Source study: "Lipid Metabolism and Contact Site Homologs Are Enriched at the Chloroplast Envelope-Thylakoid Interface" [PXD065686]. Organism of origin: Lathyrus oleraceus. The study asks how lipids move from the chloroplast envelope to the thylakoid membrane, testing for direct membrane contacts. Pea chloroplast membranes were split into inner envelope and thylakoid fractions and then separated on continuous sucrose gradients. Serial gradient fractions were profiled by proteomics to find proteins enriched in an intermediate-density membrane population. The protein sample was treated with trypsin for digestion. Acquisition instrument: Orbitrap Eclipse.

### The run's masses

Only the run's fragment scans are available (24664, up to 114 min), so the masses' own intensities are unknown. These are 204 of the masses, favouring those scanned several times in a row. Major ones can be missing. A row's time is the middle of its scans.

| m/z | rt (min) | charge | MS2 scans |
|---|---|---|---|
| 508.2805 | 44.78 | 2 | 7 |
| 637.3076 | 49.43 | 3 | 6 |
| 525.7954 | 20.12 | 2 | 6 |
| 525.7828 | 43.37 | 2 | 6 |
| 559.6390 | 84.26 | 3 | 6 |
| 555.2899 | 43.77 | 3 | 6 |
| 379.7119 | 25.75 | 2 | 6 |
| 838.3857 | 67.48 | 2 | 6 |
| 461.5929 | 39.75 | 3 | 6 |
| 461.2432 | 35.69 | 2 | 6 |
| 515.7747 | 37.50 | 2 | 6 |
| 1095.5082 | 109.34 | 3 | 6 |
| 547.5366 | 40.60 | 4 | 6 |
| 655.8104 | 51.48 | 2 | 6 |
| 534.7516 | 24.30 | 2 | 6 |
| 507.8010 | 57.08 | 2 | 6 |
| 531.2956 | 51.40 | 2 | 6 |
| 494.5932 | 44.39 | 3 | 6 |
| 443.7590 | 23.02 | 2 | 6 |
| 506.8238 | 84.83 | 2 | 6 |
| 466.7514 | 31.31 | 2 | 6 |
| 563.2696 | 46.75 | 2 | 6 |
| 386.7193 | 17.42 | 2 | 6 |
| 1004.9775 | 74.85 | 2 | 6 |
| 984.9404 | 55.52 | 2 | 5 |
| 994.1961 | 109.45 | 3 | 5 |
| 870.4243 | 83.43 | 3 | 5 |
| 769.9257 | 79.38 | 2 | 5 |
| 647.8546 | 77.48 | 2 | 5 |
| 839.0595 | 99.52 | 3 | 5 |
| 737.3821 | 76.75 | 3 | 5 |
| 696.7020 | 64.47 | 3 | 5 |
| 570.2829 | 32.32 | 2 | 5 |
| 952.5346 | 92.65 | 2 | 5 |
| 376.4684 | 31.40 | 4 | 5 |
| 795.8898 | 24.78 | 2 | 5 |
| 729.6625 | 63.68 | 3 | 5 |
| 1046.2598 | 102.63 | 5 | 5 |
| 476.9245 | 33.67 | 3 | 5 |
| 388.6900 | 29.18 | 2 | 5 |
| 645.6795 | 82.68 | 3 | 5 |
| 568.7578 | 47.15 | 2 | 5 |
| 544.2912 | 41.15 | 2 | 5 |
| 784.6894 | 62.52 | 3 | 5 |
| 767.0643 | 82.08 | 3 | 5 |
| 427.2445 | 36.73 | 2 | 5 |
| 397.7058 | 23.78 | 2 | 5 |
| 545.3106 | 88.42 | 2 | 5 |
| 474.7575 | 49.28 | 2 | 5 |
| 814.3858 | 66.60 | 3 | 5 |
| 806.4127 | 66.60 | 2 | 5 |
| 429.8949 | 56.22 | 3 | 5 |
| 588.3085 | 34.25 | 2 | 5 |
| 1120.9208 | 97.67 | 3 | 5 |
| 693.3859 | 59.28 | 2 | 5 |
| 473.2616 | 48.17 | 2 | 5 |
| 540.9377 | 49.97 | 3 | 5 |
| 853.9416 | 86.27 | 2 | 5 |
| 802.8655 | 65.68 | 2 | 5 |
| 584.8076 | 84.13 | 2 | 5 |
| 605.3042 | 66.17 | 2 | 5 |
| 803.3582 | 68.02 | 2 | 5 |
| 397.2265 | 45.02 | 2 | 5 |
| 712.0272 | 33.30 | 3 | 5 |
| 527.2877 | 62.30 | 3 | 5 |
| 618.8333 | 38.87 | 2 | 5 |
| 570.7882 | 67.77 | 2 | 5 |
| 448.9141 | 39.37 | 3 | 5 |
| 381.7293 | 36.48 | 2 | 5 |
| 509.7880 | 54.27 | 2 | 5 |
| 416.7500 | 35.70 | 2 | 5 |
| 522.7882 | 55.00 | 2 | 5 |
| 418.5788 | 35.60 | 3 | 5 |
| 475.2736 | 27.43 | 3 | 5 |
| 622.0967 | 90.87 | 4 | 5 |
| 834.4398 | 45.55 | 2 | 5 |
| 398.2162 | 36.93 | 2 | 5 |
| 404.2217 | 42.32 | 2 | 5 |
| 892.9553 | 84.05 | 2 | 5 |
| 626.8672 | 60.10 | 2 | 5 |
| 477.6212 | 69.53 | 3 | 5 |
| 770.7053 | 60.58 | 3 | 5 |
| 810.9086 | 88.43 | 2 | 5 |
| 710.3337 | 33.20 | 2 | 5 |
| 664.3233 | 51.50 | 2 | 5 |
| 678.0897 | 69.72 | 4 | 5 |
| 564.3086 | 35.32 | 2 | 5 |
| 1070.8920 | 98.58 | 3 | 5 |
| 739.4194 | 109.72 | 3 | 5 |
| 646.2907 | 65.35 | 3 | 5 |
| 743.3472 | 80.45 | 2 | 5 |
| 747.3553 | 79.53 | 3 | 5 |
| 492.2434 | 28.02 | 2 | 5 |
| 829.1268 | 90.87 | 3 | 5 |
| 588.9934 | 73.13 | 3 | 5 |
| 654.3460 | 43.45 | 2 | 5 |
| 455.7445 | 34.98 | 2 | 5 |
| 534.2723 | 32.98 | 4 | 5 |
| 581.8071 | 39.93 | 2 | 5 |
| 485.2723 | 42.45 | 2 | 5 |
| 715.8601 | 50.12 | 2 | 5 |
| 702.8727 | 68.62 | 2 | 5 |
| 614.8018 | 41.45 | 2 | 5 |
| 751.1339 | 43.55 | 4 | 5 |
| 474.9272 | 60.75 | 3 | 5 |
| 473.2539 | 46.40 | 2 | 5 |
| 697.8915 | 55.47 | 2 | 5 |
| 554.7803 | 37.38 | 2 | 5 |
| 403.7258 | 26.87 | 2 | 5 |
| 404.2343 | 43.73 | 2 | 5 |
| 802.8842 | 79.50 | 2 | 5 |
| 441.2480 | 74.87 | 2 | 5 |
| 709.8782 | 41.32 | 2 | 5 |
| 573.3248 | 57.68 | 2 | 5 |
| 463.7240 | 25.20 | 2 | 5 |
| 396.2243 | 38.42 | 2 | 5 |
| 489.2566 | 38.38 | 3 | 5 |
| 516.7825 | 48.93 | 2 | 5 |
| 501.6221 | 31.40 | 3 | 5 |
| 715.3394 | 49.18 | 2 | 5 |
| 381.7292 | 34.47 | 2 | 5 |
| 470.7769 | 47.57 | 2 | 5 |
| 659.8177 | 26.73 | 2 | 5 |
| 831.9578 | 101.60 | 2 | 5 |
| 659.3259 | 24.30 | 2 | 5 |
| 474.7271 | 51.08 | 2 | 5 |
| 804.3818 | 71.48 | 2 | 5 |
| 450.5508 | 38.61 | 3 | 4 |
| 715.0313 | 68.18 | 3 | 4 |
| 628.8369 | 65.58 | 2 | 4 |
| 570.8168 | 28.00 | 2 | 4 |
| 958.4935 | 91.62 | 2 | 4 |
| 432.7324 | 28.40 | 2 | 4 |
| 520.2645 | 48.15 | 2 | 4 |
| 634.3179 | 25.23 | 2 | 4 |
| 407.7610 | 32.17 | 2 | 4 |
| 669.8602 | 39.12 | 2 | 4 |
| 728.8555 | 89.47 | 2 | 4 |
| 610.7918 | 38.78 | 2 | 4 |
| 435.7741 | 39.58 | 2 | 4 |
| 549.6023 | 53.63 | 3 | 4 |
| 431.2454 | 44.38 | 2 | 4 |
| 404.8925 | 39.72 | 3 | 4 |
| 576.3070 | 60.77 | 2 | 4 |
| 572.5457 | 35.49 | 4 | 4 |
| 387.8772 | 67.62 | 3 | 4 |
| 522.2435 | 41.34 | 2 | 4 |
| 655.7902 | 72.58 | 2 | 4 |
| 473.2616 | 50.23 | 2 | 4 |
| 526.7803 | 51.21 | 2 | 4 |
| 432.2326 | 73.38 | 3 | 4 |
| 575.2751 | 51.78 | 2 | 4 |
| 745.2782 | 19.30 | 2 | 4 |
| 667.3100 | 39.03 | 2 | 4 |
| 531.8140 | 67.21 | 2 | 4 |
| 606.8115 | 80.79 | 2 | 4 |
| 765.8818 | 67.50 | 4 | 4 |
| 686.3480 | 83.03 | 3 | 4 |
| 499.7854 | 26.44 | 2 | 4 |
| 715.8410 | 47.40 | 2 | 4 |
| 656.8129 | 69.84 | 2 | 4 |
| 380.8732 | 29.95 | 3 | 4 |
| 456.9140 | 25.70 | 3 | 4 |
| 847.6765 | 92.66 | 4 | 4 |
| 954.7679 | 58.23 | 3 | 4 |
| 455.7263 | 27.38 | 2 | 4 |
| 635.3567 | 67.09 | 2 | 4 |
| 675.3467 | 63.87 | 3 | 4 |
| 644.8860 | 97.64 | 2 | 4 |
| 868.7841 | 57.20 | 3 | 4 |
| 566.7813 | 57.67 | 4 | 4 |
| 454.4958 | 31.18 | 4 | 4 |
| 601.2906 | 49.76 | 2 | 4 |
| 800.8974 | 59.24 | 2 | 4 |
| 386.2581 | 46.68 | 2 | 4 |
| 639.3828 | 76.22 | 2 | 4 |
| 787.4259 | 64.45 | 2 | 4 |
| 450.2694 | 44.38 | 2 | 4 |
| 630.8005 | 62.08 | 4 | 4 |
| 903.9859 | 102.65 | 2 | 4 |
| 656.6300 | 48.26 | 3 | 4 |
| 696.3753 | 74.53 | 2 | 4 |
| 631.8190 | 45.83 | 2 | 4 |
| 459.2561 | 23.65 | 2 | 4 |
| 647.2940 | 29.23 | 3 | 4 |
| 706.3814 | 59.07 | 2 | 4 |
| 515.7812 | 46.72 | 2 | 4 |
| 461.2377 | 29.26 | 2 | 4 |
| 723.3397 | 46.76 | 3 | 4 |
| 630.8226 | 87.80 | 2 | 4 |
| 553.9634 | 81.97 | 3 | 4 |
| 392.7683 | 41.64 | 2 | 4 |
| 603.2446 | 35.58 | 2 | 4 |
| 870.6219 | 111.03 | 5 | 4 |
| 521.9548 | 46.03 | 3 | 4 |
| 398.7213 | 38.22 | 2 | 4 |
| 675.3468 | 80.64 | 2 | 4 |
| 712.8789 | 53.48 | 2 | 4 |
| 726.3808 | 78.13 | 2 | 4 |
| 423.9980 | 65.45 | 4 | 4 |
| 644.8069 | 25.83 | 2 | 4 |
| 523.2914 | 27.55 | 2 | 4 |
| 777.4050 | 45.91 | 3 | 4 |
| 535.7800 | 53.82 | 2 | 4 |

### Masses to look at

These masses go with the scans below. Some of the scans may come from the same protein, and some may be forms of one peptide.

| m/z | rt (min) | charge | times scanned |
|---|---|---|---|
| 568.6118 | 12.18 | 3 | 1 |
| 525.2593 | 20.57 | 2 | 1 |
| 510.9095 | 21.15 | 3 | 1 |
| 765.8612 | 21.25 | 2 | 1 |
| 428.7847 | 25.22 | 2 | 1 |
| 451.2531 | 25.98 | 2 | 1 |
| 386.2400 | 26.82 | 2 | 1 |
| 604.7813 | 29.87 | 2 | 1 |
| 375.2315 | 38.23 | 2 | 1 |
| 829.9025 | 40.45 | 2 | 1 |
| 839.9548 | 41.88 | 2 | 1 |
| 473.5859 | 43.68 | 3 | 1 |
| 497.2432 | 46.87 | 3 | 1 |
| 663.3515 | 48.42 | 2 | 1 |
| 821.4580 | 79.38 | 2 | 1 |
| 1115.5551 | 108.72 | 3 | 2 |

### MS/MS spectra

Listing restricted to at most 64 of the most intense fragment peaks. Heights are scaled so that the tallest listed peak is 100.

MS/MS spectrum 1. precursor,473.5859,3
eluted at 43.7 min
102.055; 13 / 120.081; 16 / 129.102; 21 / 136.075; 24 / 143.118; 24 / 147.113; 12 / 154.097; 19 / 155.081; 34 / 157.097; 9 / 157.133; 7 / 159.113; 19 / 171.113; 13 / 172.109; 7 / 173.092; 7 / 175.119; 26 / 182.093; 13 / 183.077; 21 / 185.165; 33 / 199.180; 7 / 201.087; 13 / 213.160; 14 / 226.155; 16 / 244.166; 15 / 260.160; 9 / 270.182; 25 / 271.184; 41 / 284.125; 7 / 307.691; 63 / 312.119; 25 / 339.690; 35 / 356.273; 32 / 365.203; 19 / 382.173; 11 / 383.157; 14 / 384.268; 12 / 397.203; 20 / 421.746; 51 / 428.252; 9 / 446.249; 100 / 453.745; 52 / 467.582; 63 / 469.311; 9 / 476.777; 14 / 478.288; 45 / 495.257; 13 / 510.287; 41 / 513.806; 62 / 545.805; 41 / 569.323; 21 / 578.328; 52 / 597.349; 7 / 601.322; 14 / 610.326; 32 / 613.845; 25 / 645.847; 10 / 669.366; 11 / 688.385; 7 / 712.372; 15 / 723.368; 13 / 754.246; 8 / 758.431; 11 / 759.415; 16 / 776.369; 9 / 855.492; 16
Peptide call: QAEALLDM(ox)SLRR [0.99]
Protein: DNA gyrase subunit A, chloroplastic/mitochondrial (KIW84_061240, A0A9D4W3W8)
Peaks accounted for: prec-H2O+++ at 467.582, y5-CH4SO++ at 307.691, y9-CH4SO++ at 513.806, y10-CH4SO++ at 578.328, y7++ at 453.745, y7-CH4SO++ at 421.746, y8-CH4SO++ at 478.288, y8++ at 510.287, y9++ at 545.805, y5++ at 339.690, y10++ at 610.326, y1 at 175.119, y11-CH4SO++ at 613.845, b3-NH3 at 312.119, b2-NH3 at 183.077, y6++ at 397.203, y6-CH4SO++ at 365.203, y10-H2O++ at 601.322, b4-NH3 at 383.157, b7-H2O at 723.368, imm(E) at 102.055, b5-H2O at 495.257, b2-H2O at 182.093, b4-H2O at 382.173, y11++ at 645.847, y6-NH3 at 776.369, a2 at 172.109

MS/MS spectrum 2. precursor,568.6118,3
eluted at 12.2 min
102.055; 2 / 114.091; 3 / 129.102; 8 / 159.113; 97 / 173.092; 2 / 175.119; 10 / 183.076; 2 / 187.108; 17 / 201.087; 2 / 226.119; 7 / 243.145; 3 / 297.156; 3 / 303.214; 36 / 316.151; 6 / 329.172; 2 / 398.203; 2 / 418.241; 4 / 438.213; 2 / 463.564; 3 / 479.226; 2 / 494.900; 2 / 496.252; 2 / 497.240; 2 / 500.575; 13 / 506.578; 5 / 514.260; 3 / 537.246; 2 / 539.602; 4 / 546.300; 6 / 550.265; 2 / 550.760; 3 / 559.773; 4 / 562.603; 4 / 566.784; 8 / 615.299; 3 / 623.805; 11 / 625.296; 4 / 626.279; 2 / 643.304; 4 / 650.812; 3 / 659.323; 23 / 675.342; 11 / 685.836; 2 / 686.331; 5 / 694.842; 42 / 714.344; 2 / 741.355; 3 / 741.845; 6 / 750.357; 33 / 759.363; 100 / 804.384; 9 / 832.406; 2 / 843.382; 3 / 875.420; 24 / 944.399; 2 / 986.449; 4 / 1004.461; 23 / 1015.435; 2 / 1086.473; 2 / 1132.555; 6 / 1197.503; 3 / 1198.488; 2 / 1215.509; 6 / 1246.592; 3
Peptide call: SVEAANKEAEEQDKR [0.99]
Protein: Uncharacterized protein (KIW84_032151, A0A9D5B1U6)
Peaks accounted for: y13++ at 759.363, a2 at 159.113, y12++ at 694.842, y2 at 303.214, y13-H2O++ at 750.357, y7 at 875.420, y11++ at 659.323, y8 at 1004.461, b2 at 187.108, y5 at 675.342, y10++ at 623.805, y1 at 175.119, y6 at 804.384, y9++ at 566.784, y4 at 546.300, y9 at 1132.555, b3 at 316.151, y13+++ at 506.578, y12-NH3++ at 686.331, prec-H2O+++ at 562.603, y8-H2O at 986.449, y3 at 418.241, y14+++ at 539.602, y11-NH3++ at 650.812, y12+++ at 463.564, internal-NK at 243.145, y10 at 1246.592, internal-EA at 201.087, y12-H2O++ at 685.836, internal-EA-CO at 173.092, y7++ at 438.213, internal-EA-H2O at 183.076, y5-H2O++ at 329.172, imm(E) at 102.055

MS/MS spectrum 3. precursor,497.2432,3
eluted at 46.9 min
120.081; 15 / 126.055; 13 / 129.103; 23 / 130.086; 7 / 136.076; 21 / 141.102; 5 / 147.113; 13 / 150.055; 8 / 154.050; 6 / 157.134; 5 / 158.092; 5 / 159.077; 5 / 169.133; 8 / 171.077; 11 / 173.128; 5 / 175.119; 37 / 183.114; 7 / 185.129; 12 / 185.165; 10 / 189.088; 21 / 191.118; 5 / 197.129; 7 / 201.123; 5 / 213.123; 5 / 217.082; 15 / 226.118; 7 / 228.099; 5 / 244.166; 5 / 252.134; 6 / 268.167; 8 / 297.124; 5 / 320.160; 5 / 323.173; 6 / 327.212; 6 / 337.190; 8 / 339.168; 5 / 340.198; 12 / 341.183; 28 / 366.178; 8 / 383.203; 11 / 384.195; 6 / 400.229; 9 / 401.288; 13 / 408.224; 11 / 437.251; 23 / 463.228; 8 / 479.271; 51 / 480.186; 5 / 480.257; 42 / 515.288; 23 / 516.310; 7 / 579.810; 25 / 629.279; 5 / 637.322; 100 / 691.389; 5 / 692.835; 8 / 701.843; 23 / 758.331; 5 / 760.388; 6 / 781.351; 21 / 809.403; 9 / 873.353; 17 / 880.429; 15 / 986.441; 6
Peptide call: SEDELREDDLIR [0.99]
Protein: PRC-barrel-like protein (KIW84_033905, A0A9D4XYW6)
Peaks accounted for: y10++ at 637.322, y1 at 175.119, y9++ at 579.810, y8++ at 515.288, y11++ at 701.843, a2 at 189.088, b2 at 217.082, y3 at 401.288, y11-H2O++ at 692.835, y4 at 516.310, y6 at 760.388, y1-NH3 at 158.092

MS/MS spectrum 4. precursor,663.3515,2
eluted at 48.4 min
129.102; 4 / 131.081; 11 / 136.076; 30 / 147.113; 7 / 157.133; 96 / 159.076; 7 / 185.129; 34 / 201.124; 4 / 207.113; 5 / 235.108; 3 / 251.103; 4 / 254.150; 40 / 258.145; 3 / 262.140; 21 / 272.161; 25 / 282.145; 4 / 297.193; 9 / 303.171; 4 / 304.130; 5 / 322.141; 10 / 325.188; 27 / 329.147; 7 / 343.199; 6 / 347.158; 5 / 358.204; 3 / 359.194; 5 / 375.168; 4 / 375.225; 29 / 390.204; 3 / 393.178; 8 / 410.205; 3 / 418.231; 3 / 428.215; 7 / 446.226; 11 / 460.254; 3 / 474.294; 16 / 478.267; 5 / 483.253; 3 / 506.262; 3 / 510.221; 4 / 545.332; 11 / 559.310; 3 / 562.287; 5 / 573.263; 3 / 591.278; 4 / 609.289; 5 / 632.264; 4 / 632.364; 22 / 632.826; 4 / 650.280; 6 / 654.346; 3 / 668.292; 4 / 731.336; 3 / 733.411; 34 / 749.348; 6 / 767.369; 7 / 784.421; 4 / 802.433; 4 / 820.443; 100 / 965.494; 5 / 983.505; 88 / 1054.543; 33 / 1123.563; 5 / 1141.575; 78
Peptide call: ALSAYSTSAVIDK [0.99]
Protein: LOW protein: ammonium transporter 1-like protein (KIW84_063833, A0A9D4WAY2)
Peaks accounted for: y8 at 820.443, a2 at 157.133, y9 at 983.505, y11 at 1141.575, b3-H2O at 254.150, y7 at 733.411, b2 at 185.129, y10 at 1054.543, imm(Y) at 136.076, y3 at 375.225, b4-H2O at 325.188, b3 at 272.161, y6 at 632.364, y2 at 262.140, y4 at 474.294, y5 at 545.332, internal-SA-CO at 131.081, internal-SAY at 322.141, internal-SA at 159.076, y1 at 147.113, b4 at 343.199, y11-H2O at 1123.563, internal-AY-CO at 207.113, internal-STSA at 347.158, y9-H2O at 965.494, internal-SAY-H2O at 304.130, a5 at 478.267, internal-TSAV at 359.194, y11-H2O++ at 562.287, y8-H2O at 802.433, y1-H2O at 129.102, internal-YS at 251.103, internal-LS at 201.124, prec-H2O++ at 654.346, y9-H2O++ at 483.253, internal-AY at 235.108, internal-SAV at 258.145, b5 at 506.262

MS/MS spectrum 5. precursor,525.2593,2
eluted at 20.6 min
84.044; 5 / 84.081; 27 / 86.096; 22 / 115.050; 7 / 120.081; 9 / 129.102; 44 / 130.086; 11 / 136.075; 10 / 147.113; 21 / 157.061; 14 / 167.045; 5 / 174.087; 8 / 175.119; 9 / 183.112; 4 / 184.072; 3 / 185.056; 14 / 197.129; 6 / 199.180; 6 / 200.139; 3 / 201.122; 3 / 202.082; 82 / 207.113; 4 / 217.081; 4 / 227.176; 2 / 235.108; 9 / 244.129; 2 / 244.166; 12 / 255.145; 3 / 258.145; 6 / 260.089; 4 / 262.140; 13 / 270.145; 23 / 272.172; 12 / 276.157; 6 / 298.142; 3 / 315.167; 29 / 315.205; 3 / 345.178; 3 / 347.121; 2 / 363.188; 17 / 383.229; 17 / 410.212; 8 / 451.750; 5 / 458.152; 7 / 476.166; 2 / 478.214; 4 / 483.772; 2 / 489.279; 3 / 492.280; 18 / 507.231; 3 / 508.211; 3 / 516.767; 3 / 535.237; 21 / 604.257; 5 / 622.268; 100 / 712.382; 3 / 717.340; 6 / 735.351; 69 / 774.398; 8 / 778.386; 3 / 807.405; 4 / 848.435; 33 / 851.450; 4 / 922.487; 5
Peptide call: SNLLSGDSEK [0.99]
Protein: PRC-barrel-like protein (KIW84_033905, A0A9D4XYW6)
Peaks accounted for: y6 at 622.268, b2 at 202.082, y7 at 735.351, y1-H2O at 129.102, y8 at 848.435, b3 at 315.167, imm(K-NH3) at 84.081, imm(L/I) at 86.096, y5 at 535.237, y1 at 147.113, y3 at 363.188, b2-NH3 at 185.056, y1-NH3 at 130.086, a2 at 174.087, y2-H2O at 258.145, y7-H2O at 717.340, y2 at 276.157, internal-LL-CO at 199.180, y6-H2O at 604.257, imm(E-H2O) at 84.044, internal-SGD at 260.089, y4 at 478.214, internal-LS-H2O at 183.112, internal-SE at 217.081, b2-H2O at 184.072, b3-NH3 at 298.142, y3-H2O at 345.178, internal-LS at 201.122, internal-LL at 227.176, internal-SGDS at 347.121

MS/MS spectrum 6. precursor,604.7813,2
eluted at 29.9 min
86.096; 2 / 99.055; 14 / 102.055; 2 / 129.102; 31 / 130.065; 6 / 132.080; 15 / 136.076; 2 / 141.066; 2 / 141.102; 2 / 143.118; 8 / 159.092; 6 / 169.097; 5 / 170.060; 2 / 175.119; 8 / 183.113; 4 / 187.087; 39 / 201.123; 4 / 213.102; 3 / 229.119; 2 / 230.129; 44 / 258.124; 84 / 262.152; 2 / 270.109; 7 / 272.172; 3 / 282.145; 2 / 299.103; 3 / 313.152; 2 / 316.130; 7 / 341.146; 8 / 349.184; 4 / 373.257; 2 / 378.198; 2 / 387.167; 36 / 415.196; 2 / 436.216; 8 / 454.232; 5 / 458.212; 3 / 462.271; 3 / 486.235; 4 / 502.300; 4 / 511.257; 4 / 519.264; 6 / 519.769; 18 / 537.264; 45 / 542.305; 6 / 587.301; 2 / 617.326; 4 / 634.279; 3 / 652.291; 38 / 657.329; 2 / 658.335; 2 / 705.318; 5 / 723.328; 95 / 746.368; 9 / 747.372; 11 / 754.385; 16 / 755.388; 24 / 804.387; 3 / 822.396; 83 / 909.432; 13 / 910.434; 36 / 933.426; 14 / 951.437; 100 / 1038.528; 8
Peptide call: AWEVADTSSSR [0.99]
Protein: LOW protein: ammonium transporter 1-like protein (KIW84_063833, A0A9D4WAY2)
Peaks accounted for: y9 at 951.437, y7 at 723.328, b2 at 258.124, y8 at 822.396, y5 at 537.264, a2 at 230.129, y6 at 652.291, b3 at 387.167, y9-H2O at 933.426, y1 at 175.119, y4 at 436.216, internal-WE at 316.130, imm(W) at 159.092, y7-H2O at 705.318, internal-EV-CO at 201.123, b4 at 486.235, y3 at 349.184, y8-H2O at 804.387, y6-H2O at 634.279, internal-WEV at 415.196, y2 at 262.152, imm(E) at 102.055, internal-EV at 229.119
Apparently also in the isolation window: GIKYEDEVVR (2+), giving y3 at 373.257, b4 at 462.271, y4 at 502.300, y5 at 617.326, y6 at 746.368, y7 at 909.432

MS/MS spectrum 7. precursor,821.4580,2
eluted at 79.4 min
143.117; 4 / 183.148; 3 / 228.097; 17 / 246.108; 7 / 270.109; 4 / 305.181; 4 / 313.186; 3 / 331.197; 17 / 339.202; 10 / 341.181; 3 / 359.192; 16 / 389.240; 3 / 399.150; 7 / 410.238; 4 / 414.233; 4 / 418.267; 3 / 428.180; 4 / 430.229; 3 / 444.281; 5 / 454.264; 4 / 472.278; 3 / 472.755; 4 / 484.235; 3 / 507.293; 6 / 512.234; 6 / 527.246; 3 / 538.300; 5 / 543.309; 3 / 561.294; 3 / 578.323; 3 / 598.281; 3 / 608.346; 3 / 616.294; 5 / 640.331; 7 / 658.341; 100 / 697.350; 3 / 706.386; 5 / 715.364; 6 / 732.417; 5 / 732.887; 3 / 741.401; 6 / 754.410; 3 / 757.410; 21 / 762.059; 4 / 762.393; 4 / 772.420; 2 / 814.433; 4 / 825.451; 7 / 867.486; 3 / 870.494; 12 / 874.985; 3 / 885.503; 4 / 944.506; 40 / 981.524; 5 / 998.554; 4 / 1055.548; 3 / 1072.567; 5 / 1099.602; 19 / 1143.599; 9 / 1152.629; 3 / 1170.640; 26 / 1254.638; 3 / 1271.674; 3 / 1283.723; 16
Peptide call: STGIIATQLVPGDELK [0.99]
Protein: DNA gyrase subunit A, chloroplastic/mitochondrial (KIW84_061240, A0A9D4W3W8)
Peaks accounted for: y6 at 658.341, y11 at 1170.640, y7 at 757.410, y10 at 1099.602, b3-H2O at 228.097, a4 at 331.197, y12 at 1283.723, b4 at 359.192, y8 at 870.494, internal-PGDE at 399.150, b3 at 246.108, y6-H2O at 640.331, internal-PGDEL at 512.234, y9-NH3 at 981.524, a5 at 444.281, y9 at 998.554, internal-IATQ at 414.233, b9 at 885.503, b5-H2O at 454.264, internal-PGD at 270.109, b5 at 472.278, b4-H2O at 341.181, y3 at 389.240, b6 at 543.309, y11-H2O at 1152.629, y5 at 561.294, b8-H2O at 754.410, b8 at 772.420
Apparently also in the isolation window: TEQSAVVVPAPLQAQPDSQVLSAK (3+), giving y3 at 305.181, y4 at 418.267, b6 at 616.294, b7 at 715.364, b8 at 814.433, y9 at 944.506, y10 at 1072.567, y11 at 1143.599

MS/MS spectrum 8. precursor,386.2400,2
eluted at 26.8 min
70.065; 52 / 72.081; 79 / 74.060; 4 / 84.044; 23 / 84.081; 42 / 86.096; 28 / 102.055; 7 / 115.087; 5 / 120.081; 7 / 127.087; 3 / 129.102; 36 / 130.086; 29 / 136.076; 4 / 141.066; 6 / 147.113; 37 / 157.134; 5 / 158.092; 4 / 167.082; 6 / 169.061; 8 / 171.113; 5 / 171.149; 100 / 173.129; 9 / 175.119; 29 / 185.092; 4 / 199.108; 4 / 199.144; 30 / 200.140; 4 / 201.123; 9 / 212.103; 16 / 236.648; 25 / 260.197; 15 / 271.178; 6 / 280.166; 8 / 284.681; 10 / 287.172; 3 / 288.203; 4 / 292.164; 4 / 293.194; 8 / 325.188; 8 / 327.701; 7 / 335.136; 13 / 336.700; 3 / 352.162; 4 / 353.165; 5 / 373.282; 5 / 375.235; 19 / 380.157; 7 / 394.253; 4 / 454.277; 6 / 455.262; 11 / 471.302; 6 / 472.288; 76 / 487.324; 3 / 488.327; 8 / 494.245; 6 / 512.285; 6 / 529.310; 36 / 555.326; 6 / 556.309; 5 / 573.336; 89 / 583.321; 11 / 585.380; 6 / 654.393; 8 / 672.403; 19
Peptide call: VVTPSLR [0.99]
Protein: PRC-barrel-like protein (KIW84_033905, A0A9D4XYW6)
Peaks accounted for: a2 at 171.149, y5 at 573.336, imm(V) at 72.081, y4 at 472.288, imm(P) at 70.065, b2 at 199.144, y1 at 175.119, imm(L/I) at 86.096, y4++ at 236.648, y6 at 672.403, y3 at 375.235, y4-NH3 at 455.262, internal-VT-CO at 173.129, internal-VT at 201.123, y6-H2O at 654.393, y6-H2O++ at 327.701, internal-PS-H2O at 167.082, y2-NH3 at 271.178, y5-H2O at 555.326, y4-H2O at 454.277, internal-TP-CO at 171.113, y5-NH3 at 556.309, internal-PS at 185.092, imm(T) at 74.060, y2 at 288.203, internal-TP at 199.108, y1-NH3 at 158.092, y5++ at 287.172

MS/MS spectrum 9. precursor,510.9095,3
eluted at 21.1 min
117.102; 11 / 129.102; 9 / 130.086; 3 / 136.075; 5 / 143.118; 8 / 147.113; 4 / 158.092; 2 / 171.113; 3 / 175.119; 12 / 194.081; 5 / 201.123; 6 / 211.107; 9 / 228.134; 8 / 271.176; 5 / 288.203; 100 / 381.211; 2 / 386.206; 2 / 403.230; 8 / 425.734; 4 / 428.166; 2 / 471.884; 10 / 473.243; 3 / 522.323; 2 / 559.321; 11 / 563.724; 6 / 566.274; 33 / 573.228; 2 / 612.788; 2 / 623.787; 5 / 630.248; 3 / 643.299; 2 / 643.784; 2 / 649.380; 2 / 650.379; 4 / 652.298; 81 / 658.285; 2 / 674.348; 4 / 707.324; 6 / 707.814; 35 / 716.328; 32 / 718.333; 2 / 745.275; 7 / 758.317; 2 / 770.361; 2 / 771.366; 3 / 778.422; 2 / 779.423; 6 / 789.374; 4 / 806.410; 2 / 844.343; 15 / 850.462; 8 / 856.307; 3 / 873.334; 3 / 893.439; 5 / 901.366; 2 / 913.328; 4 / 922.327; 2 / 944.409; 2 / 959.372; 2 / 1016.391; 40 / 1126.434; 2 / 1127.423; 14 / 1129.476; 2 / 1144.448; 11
Peptide call: VQGDGERDDGVDLR [0.99]
Protein: PRC-barrel-like protein (KIW84_033905, A0A9D4XYW6)
Peaks accounted for: y2 at 288.203, y12++ at 652.298, y13-NH3++ at 707.814, y10++ at 566.274, y13++ at 716.328, y1 at 175.119, y5 at 559.321, b2-NH3 at 211.107, b2 at 228.134, y3 at 403.230, y13-H2O++ at 707.324, y11++ at 623.787, y2-NH3 at 271.176, y7 at 789.374, y6 at 674.348, y7-H2O at 771.366, y8++ at 473.243, y1-NH3 at 158.092, y12-NH3++ at 643.784, y3-NH3 at 386.206

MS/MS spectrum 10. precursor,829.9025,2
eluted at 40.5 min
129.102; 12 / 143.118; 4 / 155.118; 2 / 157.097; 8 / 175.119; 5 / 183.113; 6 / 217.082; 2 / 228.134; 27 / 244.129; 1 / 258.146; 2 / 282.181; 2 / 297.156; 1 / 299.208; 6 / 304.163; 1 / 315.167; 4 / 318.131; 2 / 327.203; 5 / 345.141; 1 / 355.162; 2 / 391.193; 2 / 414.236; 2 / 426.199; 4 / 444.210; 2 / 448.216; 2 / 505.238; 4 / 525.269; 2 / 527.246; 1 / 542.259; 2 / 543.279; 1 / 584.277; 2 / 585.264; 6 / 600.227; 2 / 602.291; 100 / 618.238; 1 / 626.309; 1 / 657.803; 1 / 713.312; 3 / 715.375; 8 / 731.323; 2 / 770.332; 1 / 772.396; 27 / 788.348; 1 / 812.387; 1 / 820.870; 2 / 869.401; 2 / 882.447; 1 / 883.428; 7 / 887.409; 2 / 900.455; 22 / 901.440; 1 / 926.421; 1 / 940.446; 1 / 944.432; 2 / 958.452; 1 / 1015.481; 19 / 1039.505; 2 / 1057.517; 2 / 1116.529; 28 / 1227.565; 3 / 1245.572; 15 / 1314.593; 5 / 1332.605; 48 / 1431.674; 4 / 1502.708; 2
Peptide call: GVAVSETDQGLPGGSER [0.99]
Protein: Uncharacterized protein (KIW84_074231, A0A9D4VT82)
Peaks accounted for: y6 at 602.291, y13 at 1332.605, y11 at 1116.529, b3 at 228.134, y8 at 772.396, y9 at 900.455, y10 at 1015.481, y12 at 1245.572, a2 at 129.102, b2 at 157.097, y7 at 715.375, y9-NH3 at 883.428, a4 at 299.208, y6-NH3 at 585.264, y13-H2O at 1314.593, b4 at 327.203, y1 at 175.119, y14 at 1431.674, y5 at 505.238, y12-H2O at 1227.565, y4 at 448.216, b10 at 944.432, internal-SE at 217.082, internal-AVS at 258.146, y15 at 1502.708, y6-H2O at 584.277, b11-H2O at 1039.505, b9 at 887.409, b5 at 414.236, y3 at 391.193, internal-SET at 318.131, b6-H2O at 525.269, b9-H2O at 869.401, b11 at 1057.517, b10-H2O at 926.421, b7-H2O at 626.309, y9-H2O at 882.447, b6 at 543.279, y13-H2O++ at 657.803, y2 at 304.163, internal-TDQ at 345.141

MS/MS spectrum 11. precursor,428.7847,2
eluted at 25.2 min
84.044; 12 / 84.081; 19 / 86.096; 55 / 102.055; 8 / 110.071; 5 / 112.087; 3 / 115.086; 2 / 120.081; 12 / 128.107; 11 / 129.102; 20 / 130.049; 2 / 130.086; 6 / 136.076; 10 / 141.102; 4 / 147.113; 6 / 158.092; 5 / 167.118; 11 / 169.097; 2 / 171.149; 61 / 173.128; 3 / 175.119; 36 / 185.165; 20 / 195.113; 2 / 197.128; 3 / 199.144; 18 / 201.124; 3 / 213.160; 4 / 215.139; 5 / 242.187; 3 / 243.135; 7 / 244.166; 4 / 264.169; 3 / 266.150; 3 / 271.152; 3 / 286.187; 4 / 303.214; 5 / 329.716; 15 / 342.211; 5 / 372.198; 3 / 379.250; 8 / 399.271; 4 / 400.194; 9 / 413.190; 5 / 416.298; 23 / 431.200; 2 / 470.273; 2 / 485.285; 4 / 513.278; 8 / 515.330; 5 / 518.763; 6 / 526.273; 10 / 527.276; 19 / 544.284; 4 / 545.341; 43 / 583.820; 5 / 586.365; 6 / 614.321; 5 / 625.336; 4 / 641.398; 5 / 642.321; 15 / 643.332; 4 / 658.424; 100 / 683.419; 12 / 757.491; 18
Peptide call: VVIELKR [0.99]
Protein: DNA gyrase subunit A, chloroplastic/mitochondrial (KIW84_061240, A0A9D4W3W8)
Peaks accounted for: y5 at 658.424, a2 at 171.149, imm(L/I) at 86.096, y4 at 545.341, y1 at 175.119, y3 at 416.298, internal-VI-CO at 185.165, imm(K-NH3) at 84.081, y6 at 757.491, b2 at 199.144, y5++ at 329.716, imm(E-H2O) at 84.044, imm(E) at 102.055, y6++ at 379.250, internal-IE at 243.135, internal-IE-CO at 215.139, y5-NH3 at 641.398, y1-NH3 at 158.092, y2 at 303.214, y3-NH3 at 399.271, internal-VI at 213.160, y2-NH3 at 286.187, y4-H2O++ at 264.169, imm(R-NH3) at 112.087, internal-LK at 242.187

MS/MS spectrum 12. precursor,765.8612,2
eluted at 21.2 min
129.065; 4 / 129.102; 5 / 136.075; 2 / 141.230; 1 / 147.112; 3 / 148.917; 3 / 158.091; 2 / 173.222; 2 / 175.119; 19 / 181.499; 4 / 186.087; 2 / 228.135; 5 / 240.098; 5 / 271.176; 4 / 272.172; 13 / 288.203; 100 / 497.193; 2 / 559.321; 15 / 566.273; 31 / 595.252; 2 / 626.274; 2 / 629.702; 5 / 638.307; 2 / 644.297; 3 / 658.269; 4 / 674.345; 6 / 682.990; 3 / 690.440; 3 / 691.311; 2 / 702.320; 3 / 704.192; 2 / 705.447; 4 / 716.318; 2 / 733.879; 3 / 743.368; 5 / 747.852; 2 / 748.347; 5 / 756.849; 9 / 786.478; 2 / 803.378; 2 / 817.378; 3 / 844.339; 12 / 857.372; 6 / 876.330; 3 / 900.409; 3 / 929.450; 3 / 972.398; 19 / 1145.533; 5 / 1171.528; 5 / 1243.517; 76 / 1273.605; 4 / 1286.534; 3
Same neutral mass as scan 9, at another charge and at about the same time. Shared peaks include scan 9's b2, y1, y2, y5, y6, y10++ and y13++.
Peptide call: VQGDGERDDGVDLR [0.99]
Protein: PRC-barrel-like protein (KIW84_033905, A0A9D4XYW6)
Peaks accounted for: y2 at 288.203, b12 at 1243.517, y10++ at 566.273, y1 at 175.119, b9 at 972.398, y5 at 559.321, prec-H2O++ at 756.849, b8 at 857.372, y6 at 674.345, b2 at 228.135, y2-NH3 at 271.176, y13++ at 716.318, internal-QG at 186.087, y1-NH3 at 158.091

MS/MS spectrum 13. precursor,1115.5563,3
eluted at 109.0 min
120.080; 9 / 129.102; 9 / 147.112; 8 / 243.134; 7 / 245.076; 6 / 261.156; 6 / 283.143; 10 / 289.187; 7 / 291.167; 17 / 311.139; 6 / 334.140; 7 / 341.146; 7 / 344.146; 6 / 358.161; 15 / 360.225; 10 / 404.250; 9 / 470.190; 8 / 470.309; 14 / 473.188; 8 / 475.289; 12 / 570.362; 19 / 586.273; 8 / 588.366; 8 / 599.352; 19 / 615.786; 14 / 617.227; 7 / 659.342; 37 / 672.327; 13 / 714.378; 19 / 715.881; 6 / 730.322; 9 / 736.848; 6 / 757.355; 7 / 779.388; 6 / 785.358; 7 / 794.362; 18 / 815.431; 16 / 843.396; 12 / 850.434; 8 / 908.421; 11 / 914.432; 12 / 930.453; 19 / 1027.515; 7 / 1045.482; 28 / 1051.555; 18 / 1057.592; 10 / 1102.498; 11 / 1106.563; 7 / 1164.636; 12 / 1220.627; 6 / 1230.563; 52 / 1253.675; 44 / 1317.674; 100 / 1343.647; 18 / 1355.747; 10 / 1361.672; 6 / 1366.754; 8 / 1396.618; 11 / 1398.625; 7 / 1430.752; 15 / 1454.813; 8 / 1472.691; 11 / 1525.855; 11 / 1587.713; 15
Peptide call: RSILEDTDDGQLEDIDVIPNEEM(ox)LLALSGK [0.99]
Protein: DNA gyrase subunit A, chloroplastic/mitochondrial (KIW84_061240, A0A9D4W3W8)
Peaks accounted for: y12 at 1317.674, b11 at 1230.563, y12-CH4SO at 1253.675, y12++ at 659.342, b9 at 1045.482, y6-H2O at 570.362, b6 at 714.378, b8 at 930.453, b5 at 599.352, b12 at 1343.647, b14++ at 794.362, y3 at 291.167, b7 at 815.431, internal-LED at 358.161, b14 at 1587.713, y13 at 1430.752, b4 at 470.309, b11++ at 615.786, b12++ at 672.327, y5 at 475.289, b13 at 1472.691, b10 at 1102.498, b16++ at 908.421, y1-H2O at 129.102, y4 at 404.250, internal-EDID at 473.188, internal-PNEE at 470.190, y6 at 588.366, y1 at 147.112, y13-CH4SO at 1366.754, internal-LE at 243.134, b14-H2O++ at 785.358, internal-PNE at 341.146, internal-PNEEM(ox) at 617.227, internal-ED at 245.076, internal-DID at 344.146, b13++ at 736.848, y13++ at 715.881, y11 at 1220.627

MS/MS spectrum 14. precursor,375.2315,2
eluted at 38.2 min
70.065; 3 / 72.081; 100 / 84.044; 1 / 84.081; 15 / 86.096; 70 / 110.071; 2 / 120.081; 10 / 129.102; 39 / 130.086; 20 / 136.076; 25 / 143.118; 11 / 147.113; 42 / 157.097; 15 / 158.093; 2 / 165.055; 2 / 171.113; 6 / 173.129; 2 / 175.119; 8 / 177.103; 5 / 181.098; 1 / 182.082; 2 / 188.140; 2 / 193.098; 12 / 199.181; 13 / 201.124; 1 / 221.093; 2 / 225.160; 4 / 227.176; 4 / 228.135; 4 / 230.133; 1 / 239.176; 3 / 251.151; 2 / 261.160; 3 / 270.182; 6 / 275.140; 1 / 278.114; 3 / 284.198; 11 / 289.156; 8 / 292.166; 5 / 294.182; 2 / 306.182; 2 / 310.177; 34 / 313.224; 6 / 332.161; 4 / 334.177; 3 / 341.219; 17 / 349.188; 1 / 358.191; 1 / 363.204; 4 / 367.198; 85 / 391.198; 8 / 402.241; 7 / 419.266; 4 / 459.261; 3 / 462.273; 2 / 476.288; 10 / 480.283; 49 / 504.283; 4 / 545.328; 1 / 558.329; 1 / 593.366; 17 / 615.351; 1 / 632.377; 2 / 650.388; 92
Peptide call: VGLIGYK [0.99]
Protein: DNA gyrase subunit A, chloroplastic/mitochondrial (KIW84_061240, A0A9D4W3W8)
Peaks accounted for: imm(V) at 72.081, y6 at 650.388, y3 at 367.198, imm(L/I) at 86.096, y4 at 480.283, y1 at 147.113, a2 at 129.102, y2 at 310.177, imm(Y) at 136.076, y1-NH3 at 130.086, y5 at 593.366, internal-GLIG at 341.219, b2 at 157.097, imm(K-NH3) at 84.081, internal-LI-CO at 199.181, internal-GY-CO at 193.098, internal-GL-CO at 143.118, internal-GLI at 284.198, internal-GL at 171.113, b3 at 270.182, y2-H2O at 292.166, internal-LI at 227.176, internal-IGY at 334.177, internal-GY at 221.093, y4-H2O at 462.273, y3-H2O at 349.188

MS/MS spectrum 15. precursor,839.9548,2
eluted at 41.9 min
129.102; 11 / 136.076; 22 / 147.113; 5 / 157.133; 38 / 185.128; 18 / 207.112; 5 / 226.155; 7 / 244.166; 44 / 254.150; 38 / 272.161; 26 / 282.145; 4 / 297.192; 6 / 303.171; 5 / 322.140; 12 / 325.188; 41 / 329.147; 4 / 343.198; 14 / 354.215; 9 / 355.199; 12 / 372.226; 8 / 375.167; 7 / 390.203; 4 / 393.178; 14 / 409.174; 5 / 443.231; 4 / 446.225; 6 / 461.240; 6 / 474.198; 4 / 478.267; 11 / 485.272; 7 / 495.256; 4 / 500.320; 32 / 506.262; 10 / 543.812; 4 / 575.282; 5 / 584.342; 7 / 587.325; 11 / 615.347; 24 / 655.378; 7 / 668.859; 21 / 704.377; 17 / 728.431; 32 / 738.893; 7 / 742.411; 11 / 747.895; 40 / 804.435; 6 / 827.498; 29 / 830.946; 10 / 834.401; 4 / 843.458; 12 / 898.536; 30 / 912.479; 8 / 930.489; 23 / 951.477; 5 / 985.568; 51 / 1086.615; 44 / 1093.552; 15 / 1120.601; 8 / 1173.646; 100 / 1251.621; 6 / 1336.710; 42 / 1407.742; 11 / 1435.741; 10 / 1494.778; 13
Relative to scan 4, this peptide measures about 353.21 Da heavier. Recurring here: scan 4's b2, b3, b4, b5 and y1. Moved by the same mass: scan 4's y2 to 615.347 (y5 here), y3 to 728.431 (y6 here), y4 to 827.498 (y7 here), y5 to 898.536 (y8 here), y6 to 985.568 (y9 here).
Peptide call: ALSAYSTSAVIDKQPK [0.99]
Protein: LOW protein: ammonium transporter 1-like protein (KIW84_063833, A0A9D4WAY2)
Peaks accounted for: y11 at 1173.646, y9 at 985.568, y2 at 244.166, y10 at 1086.615, y12 at 1336.710, b4-H2O at 325.188, y14++ at 747.895, b3-H2O at 254.150, a2 at 157.133, y4 at 500.320, y6 at 728.431, y8 at 898.536, y7 at 827.498, b3 at 272.161, y5 at 615.347, imm(Y) at 136.076, y12++ at 668.859, b2 at 185.128, y13++ at 704.377, b4 at 343.198, y14 at 1494.778, internal-SAY at 322.140, y3-NH3 at 355.199, y11++ at 587.325, y13 at 1407.742, a5 at 478.267, y1-H2O at 129.102, prec-H2O++ at 830.946, b5 at 506.262, b14 at 1435.741, y3-H2O at 354.215, y3 at 372.226, internal-IDKQ at 485.272, y2-H2O at 226.155, y14-H2O++ at 738.893, y15++ at 804.435, b6-H2O at 575.282, b10 at 951.477, internal-SAYS at 409.174, y1 at 147.113, b9-H2O at 834.401, y10++ at 543.812

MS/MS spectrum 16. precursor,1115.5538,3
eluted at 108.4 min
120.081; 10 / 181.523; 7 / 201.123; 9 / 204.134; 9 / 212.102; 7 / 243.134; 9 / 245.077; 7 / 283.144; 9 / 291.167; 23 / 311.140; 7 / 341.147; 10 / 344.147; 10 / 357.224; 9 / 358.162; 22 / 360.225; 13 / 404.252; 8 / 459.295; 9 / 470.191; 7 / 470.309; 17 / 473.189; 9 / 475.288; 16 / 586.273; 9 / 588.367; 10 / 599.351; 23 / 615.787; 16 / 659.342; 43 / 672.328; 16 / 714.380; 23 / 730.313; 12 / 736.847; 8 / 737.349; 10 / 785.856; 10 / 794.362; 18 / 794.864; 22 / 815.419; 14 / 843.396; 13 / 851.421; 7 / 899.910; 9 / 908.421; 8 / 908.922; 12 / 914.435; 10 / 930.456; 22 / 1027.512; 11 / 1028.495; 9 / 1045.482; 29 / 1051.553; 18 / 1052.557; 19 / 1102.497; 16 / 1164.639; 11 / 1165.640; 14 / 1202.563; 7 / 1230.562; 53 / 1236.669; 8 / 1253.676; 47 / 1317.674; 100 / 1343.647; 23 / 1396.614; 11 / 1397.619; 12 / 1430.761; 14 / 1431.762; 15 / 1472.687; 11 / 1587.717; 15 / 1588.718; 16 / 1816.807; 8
The same precursor as scan 13. Shared peaks include scan 13's b16++, y3, y4, y5, y6, y12, y12++ and y13.
Peptide call: RSILEDTDDGQLEDIDVIPNEEM(ox)LLALSGK [0.99]
Protein: DNA gyrase subunit A, chloroplastic/mitochondrial (KIW84_061240, A0A9D4W3W8)
Peaks accounted for: y12 at 1317.674, b11 at 1230.562, y12-CH4SO at 1253.676, y12++ at 659.342, b9 at 1045.482, b5 at 599.351, b12 at 1343.647, y3 at 291.167, b6 at 714.380, b14++ isotope at 794.864, b8 at 930.456, internal-LED at 358.162, b14++ at 794.362, b4 at 470.309, b11++ at 615.787, b12++ at 672.328, y5 at 475.288, b10 at 1102.497, b14 isotope at 1588.718, y13 isotope at 1431.762, b14 at 1587.717, y13 at 1430.761, internal-PNEEM(ox)L at 730.313, b16++ isotope at 908.922, b13 at 1472.687, b13++ isotope at 737.349, internal-DID at 344.147, y6 at 588.367, internal-PNE at 341.147, b14-NH3++ at 785.856, internal-SI at 201.123, b3 at 357.224, b16-NH3++ at 899.910, internal-LE at 243.134, internal-EDID at 473.189, y2 at 204.134, y4 at 404.252, b16++ at 908.421, b13++ at 736.847, a11 at 1202.563, internal-PNEE at 470.191, internal-PN at 212.102, internal-ED at 245.077

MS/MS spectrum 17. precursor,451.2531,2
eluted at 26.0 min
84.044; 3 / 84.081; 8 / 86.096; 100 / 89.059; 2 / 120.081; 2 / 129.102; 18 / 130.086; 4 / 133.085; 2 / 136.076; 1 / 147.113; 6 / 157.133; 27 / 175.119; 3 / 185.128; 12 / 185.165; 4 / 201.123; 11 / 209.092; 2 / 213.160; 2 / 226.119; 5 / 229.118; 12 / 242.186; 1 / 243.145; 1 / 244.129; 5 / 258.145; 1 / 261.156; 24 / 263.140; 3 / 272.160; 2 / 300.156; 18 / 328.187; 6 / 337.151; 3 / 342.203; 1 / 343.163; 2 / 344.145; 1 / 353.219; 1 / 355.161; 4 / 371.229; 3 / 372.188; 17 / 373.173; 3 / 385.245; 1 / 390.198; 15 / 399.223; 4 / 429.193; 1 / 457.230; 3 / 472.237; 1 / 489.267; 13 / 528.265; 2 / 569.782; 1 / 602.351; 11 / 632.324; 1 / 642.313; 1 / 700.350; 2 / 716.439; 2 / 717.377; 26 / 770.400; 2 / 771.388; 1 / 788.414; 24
Peptide call: IADLVENK [0.99]
Protein: DNA gyrase subunit A, chloroplastic/mitochondrial (KIW84_061240, A0A9D4W3W8)
Peaks accounted for: imm(L/I) at 86.096, a2 at 157.133, y6 at 717.377, y2 at 261.156, y7 at 788.414, y1-H2O at 129.102, b3 at 300.156, y3-H2O at 372.188, y3 at 390.198, y4 at 489.267, internal-DL at 229.118, b2 at 185.128, internal-DL-CO at 201.123, y5 at 602.351, imm(K-NH3) at 84.081, internal-DLV at 328.187, y1 at 147.113, y2-NH3 at 244.129, internal-ADLV at 399.223, internal-LV-CO at 185.165, y1-NH3 at 130.086, internal-DLVE at 457.230, y3-NH3 at 373.173, imm(E-H2O) at 84.044, internal-LV at 213.160, y6-NH3 at 700.350, internal-VEN at 343.163, a3 at 272.160, y7-H2O at 770.400, y2-H2O at 243.145, internal-LVE at 342.203, y7-NH3 at 771.388, y4-NH3 at 472.237

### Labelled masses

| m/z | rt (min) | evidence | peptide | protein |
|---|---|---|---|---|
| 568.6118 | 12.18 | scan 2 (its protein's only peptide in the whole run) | SVEAANKEAEEQDKR | Uncharacterized protein (A0A9D5B1U6) (rests on one peptide) |
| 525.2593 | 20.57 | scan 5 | SNLLSGDSEK | PRC-barrel-like protein (A0A9D4XYW6) |
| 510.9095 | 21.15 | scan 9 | VQGDGERDDGVDLR | PRC-barrel-like protein (A0A9D4XYW6) |
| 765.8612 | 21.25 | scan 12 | VQGDGERDDGVDLR | PRC-barrel-like protein (A0A9D4XYW6) |
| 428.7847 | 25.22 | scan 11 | VVIELKR | DNA gyrase subunit A, chloroplastic/mitochondrial (A0A9D4W3W8) |
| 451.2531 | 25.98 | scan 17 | IADLVENK | DNA gyrase subunit A, chloroplastic/mitochondrial (A0A9D4W3W8) |
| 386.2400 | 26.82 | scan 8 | VVTPSLR | PRC-barrel-like protein (A0A9D4XYW6) |
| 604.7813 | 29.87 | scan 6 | AWEVADTSSSR | LOW protein: ammonium transporter 1-like protein (A0A9D4WAY2) |
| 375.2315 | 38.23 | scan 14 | VGLIGYK | DNA gyrase subunit A, chloroplastic/mitochondrial (A0A9D4W3W8) |
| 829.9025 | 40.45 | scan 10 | GVAVSETDQGLPGGSER | Uncharacterized protein (A0A9D4VT82) |
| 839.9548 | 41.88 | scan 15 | ALSAYSTSAVIDKQPK | LOW protein: ammonium transporter 1-like protein (A0A9D4WAY2) |
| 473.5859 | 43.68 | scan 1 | QAEALLDM(ox)SLRR | DNA gyrase subunit A, chloroplastic/mitochondrial (A0A9D4W3W8) |
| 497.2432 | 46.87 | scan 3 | SEDELREDDLIR | PRC-barrel-like protein (A0A9D4XYW6) |
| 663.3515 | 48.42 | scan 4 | ALSAYSTSAVIDK | LOW protein: ammonium transporter 1-like protein (A0A9D4WAY2) |
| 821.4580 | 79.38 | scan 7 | STGIIATQLVPGDELK | DNA gyrase subunit A, chloroplastic/mitochondrial (A0A9D4W3W8) |
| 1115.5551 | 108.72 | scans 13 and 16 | RSILEDTDDGQLEDIDVIPNEEM(ox)LLALSGK | DNA gyrase subunit A, chloroplastic/mitochondrial (A0A9D4W3W8) |

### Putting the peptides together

- Scans 1, 7, 11, 13, 14, 16 and 17: 6 peptides of DNA gyrase subunit A, chloroplastic/mitochondrial (KIW84_061240, A0A9D4W3W8). These scans cover residues 369-376, 395-401, 512-523, 576-605, 727-742 and 849-855 of its 942 residues.
- Scans 3, 5, 8, 9 and 12: 4 peptides of PRC-barrel-like protein (KIW84_033905, A0A9D4XYW6). These scans cover residues 115-140, 202-211 and 249-255 of its 383 residues.
- Scans 4, 6 and 15: 3 peptides of LOW protein: ammonium transporter 1-like protein (KIW84_063833, A0A9D4WAY2). These scans cover residues 135-145 and 201-216 of its 313 residues.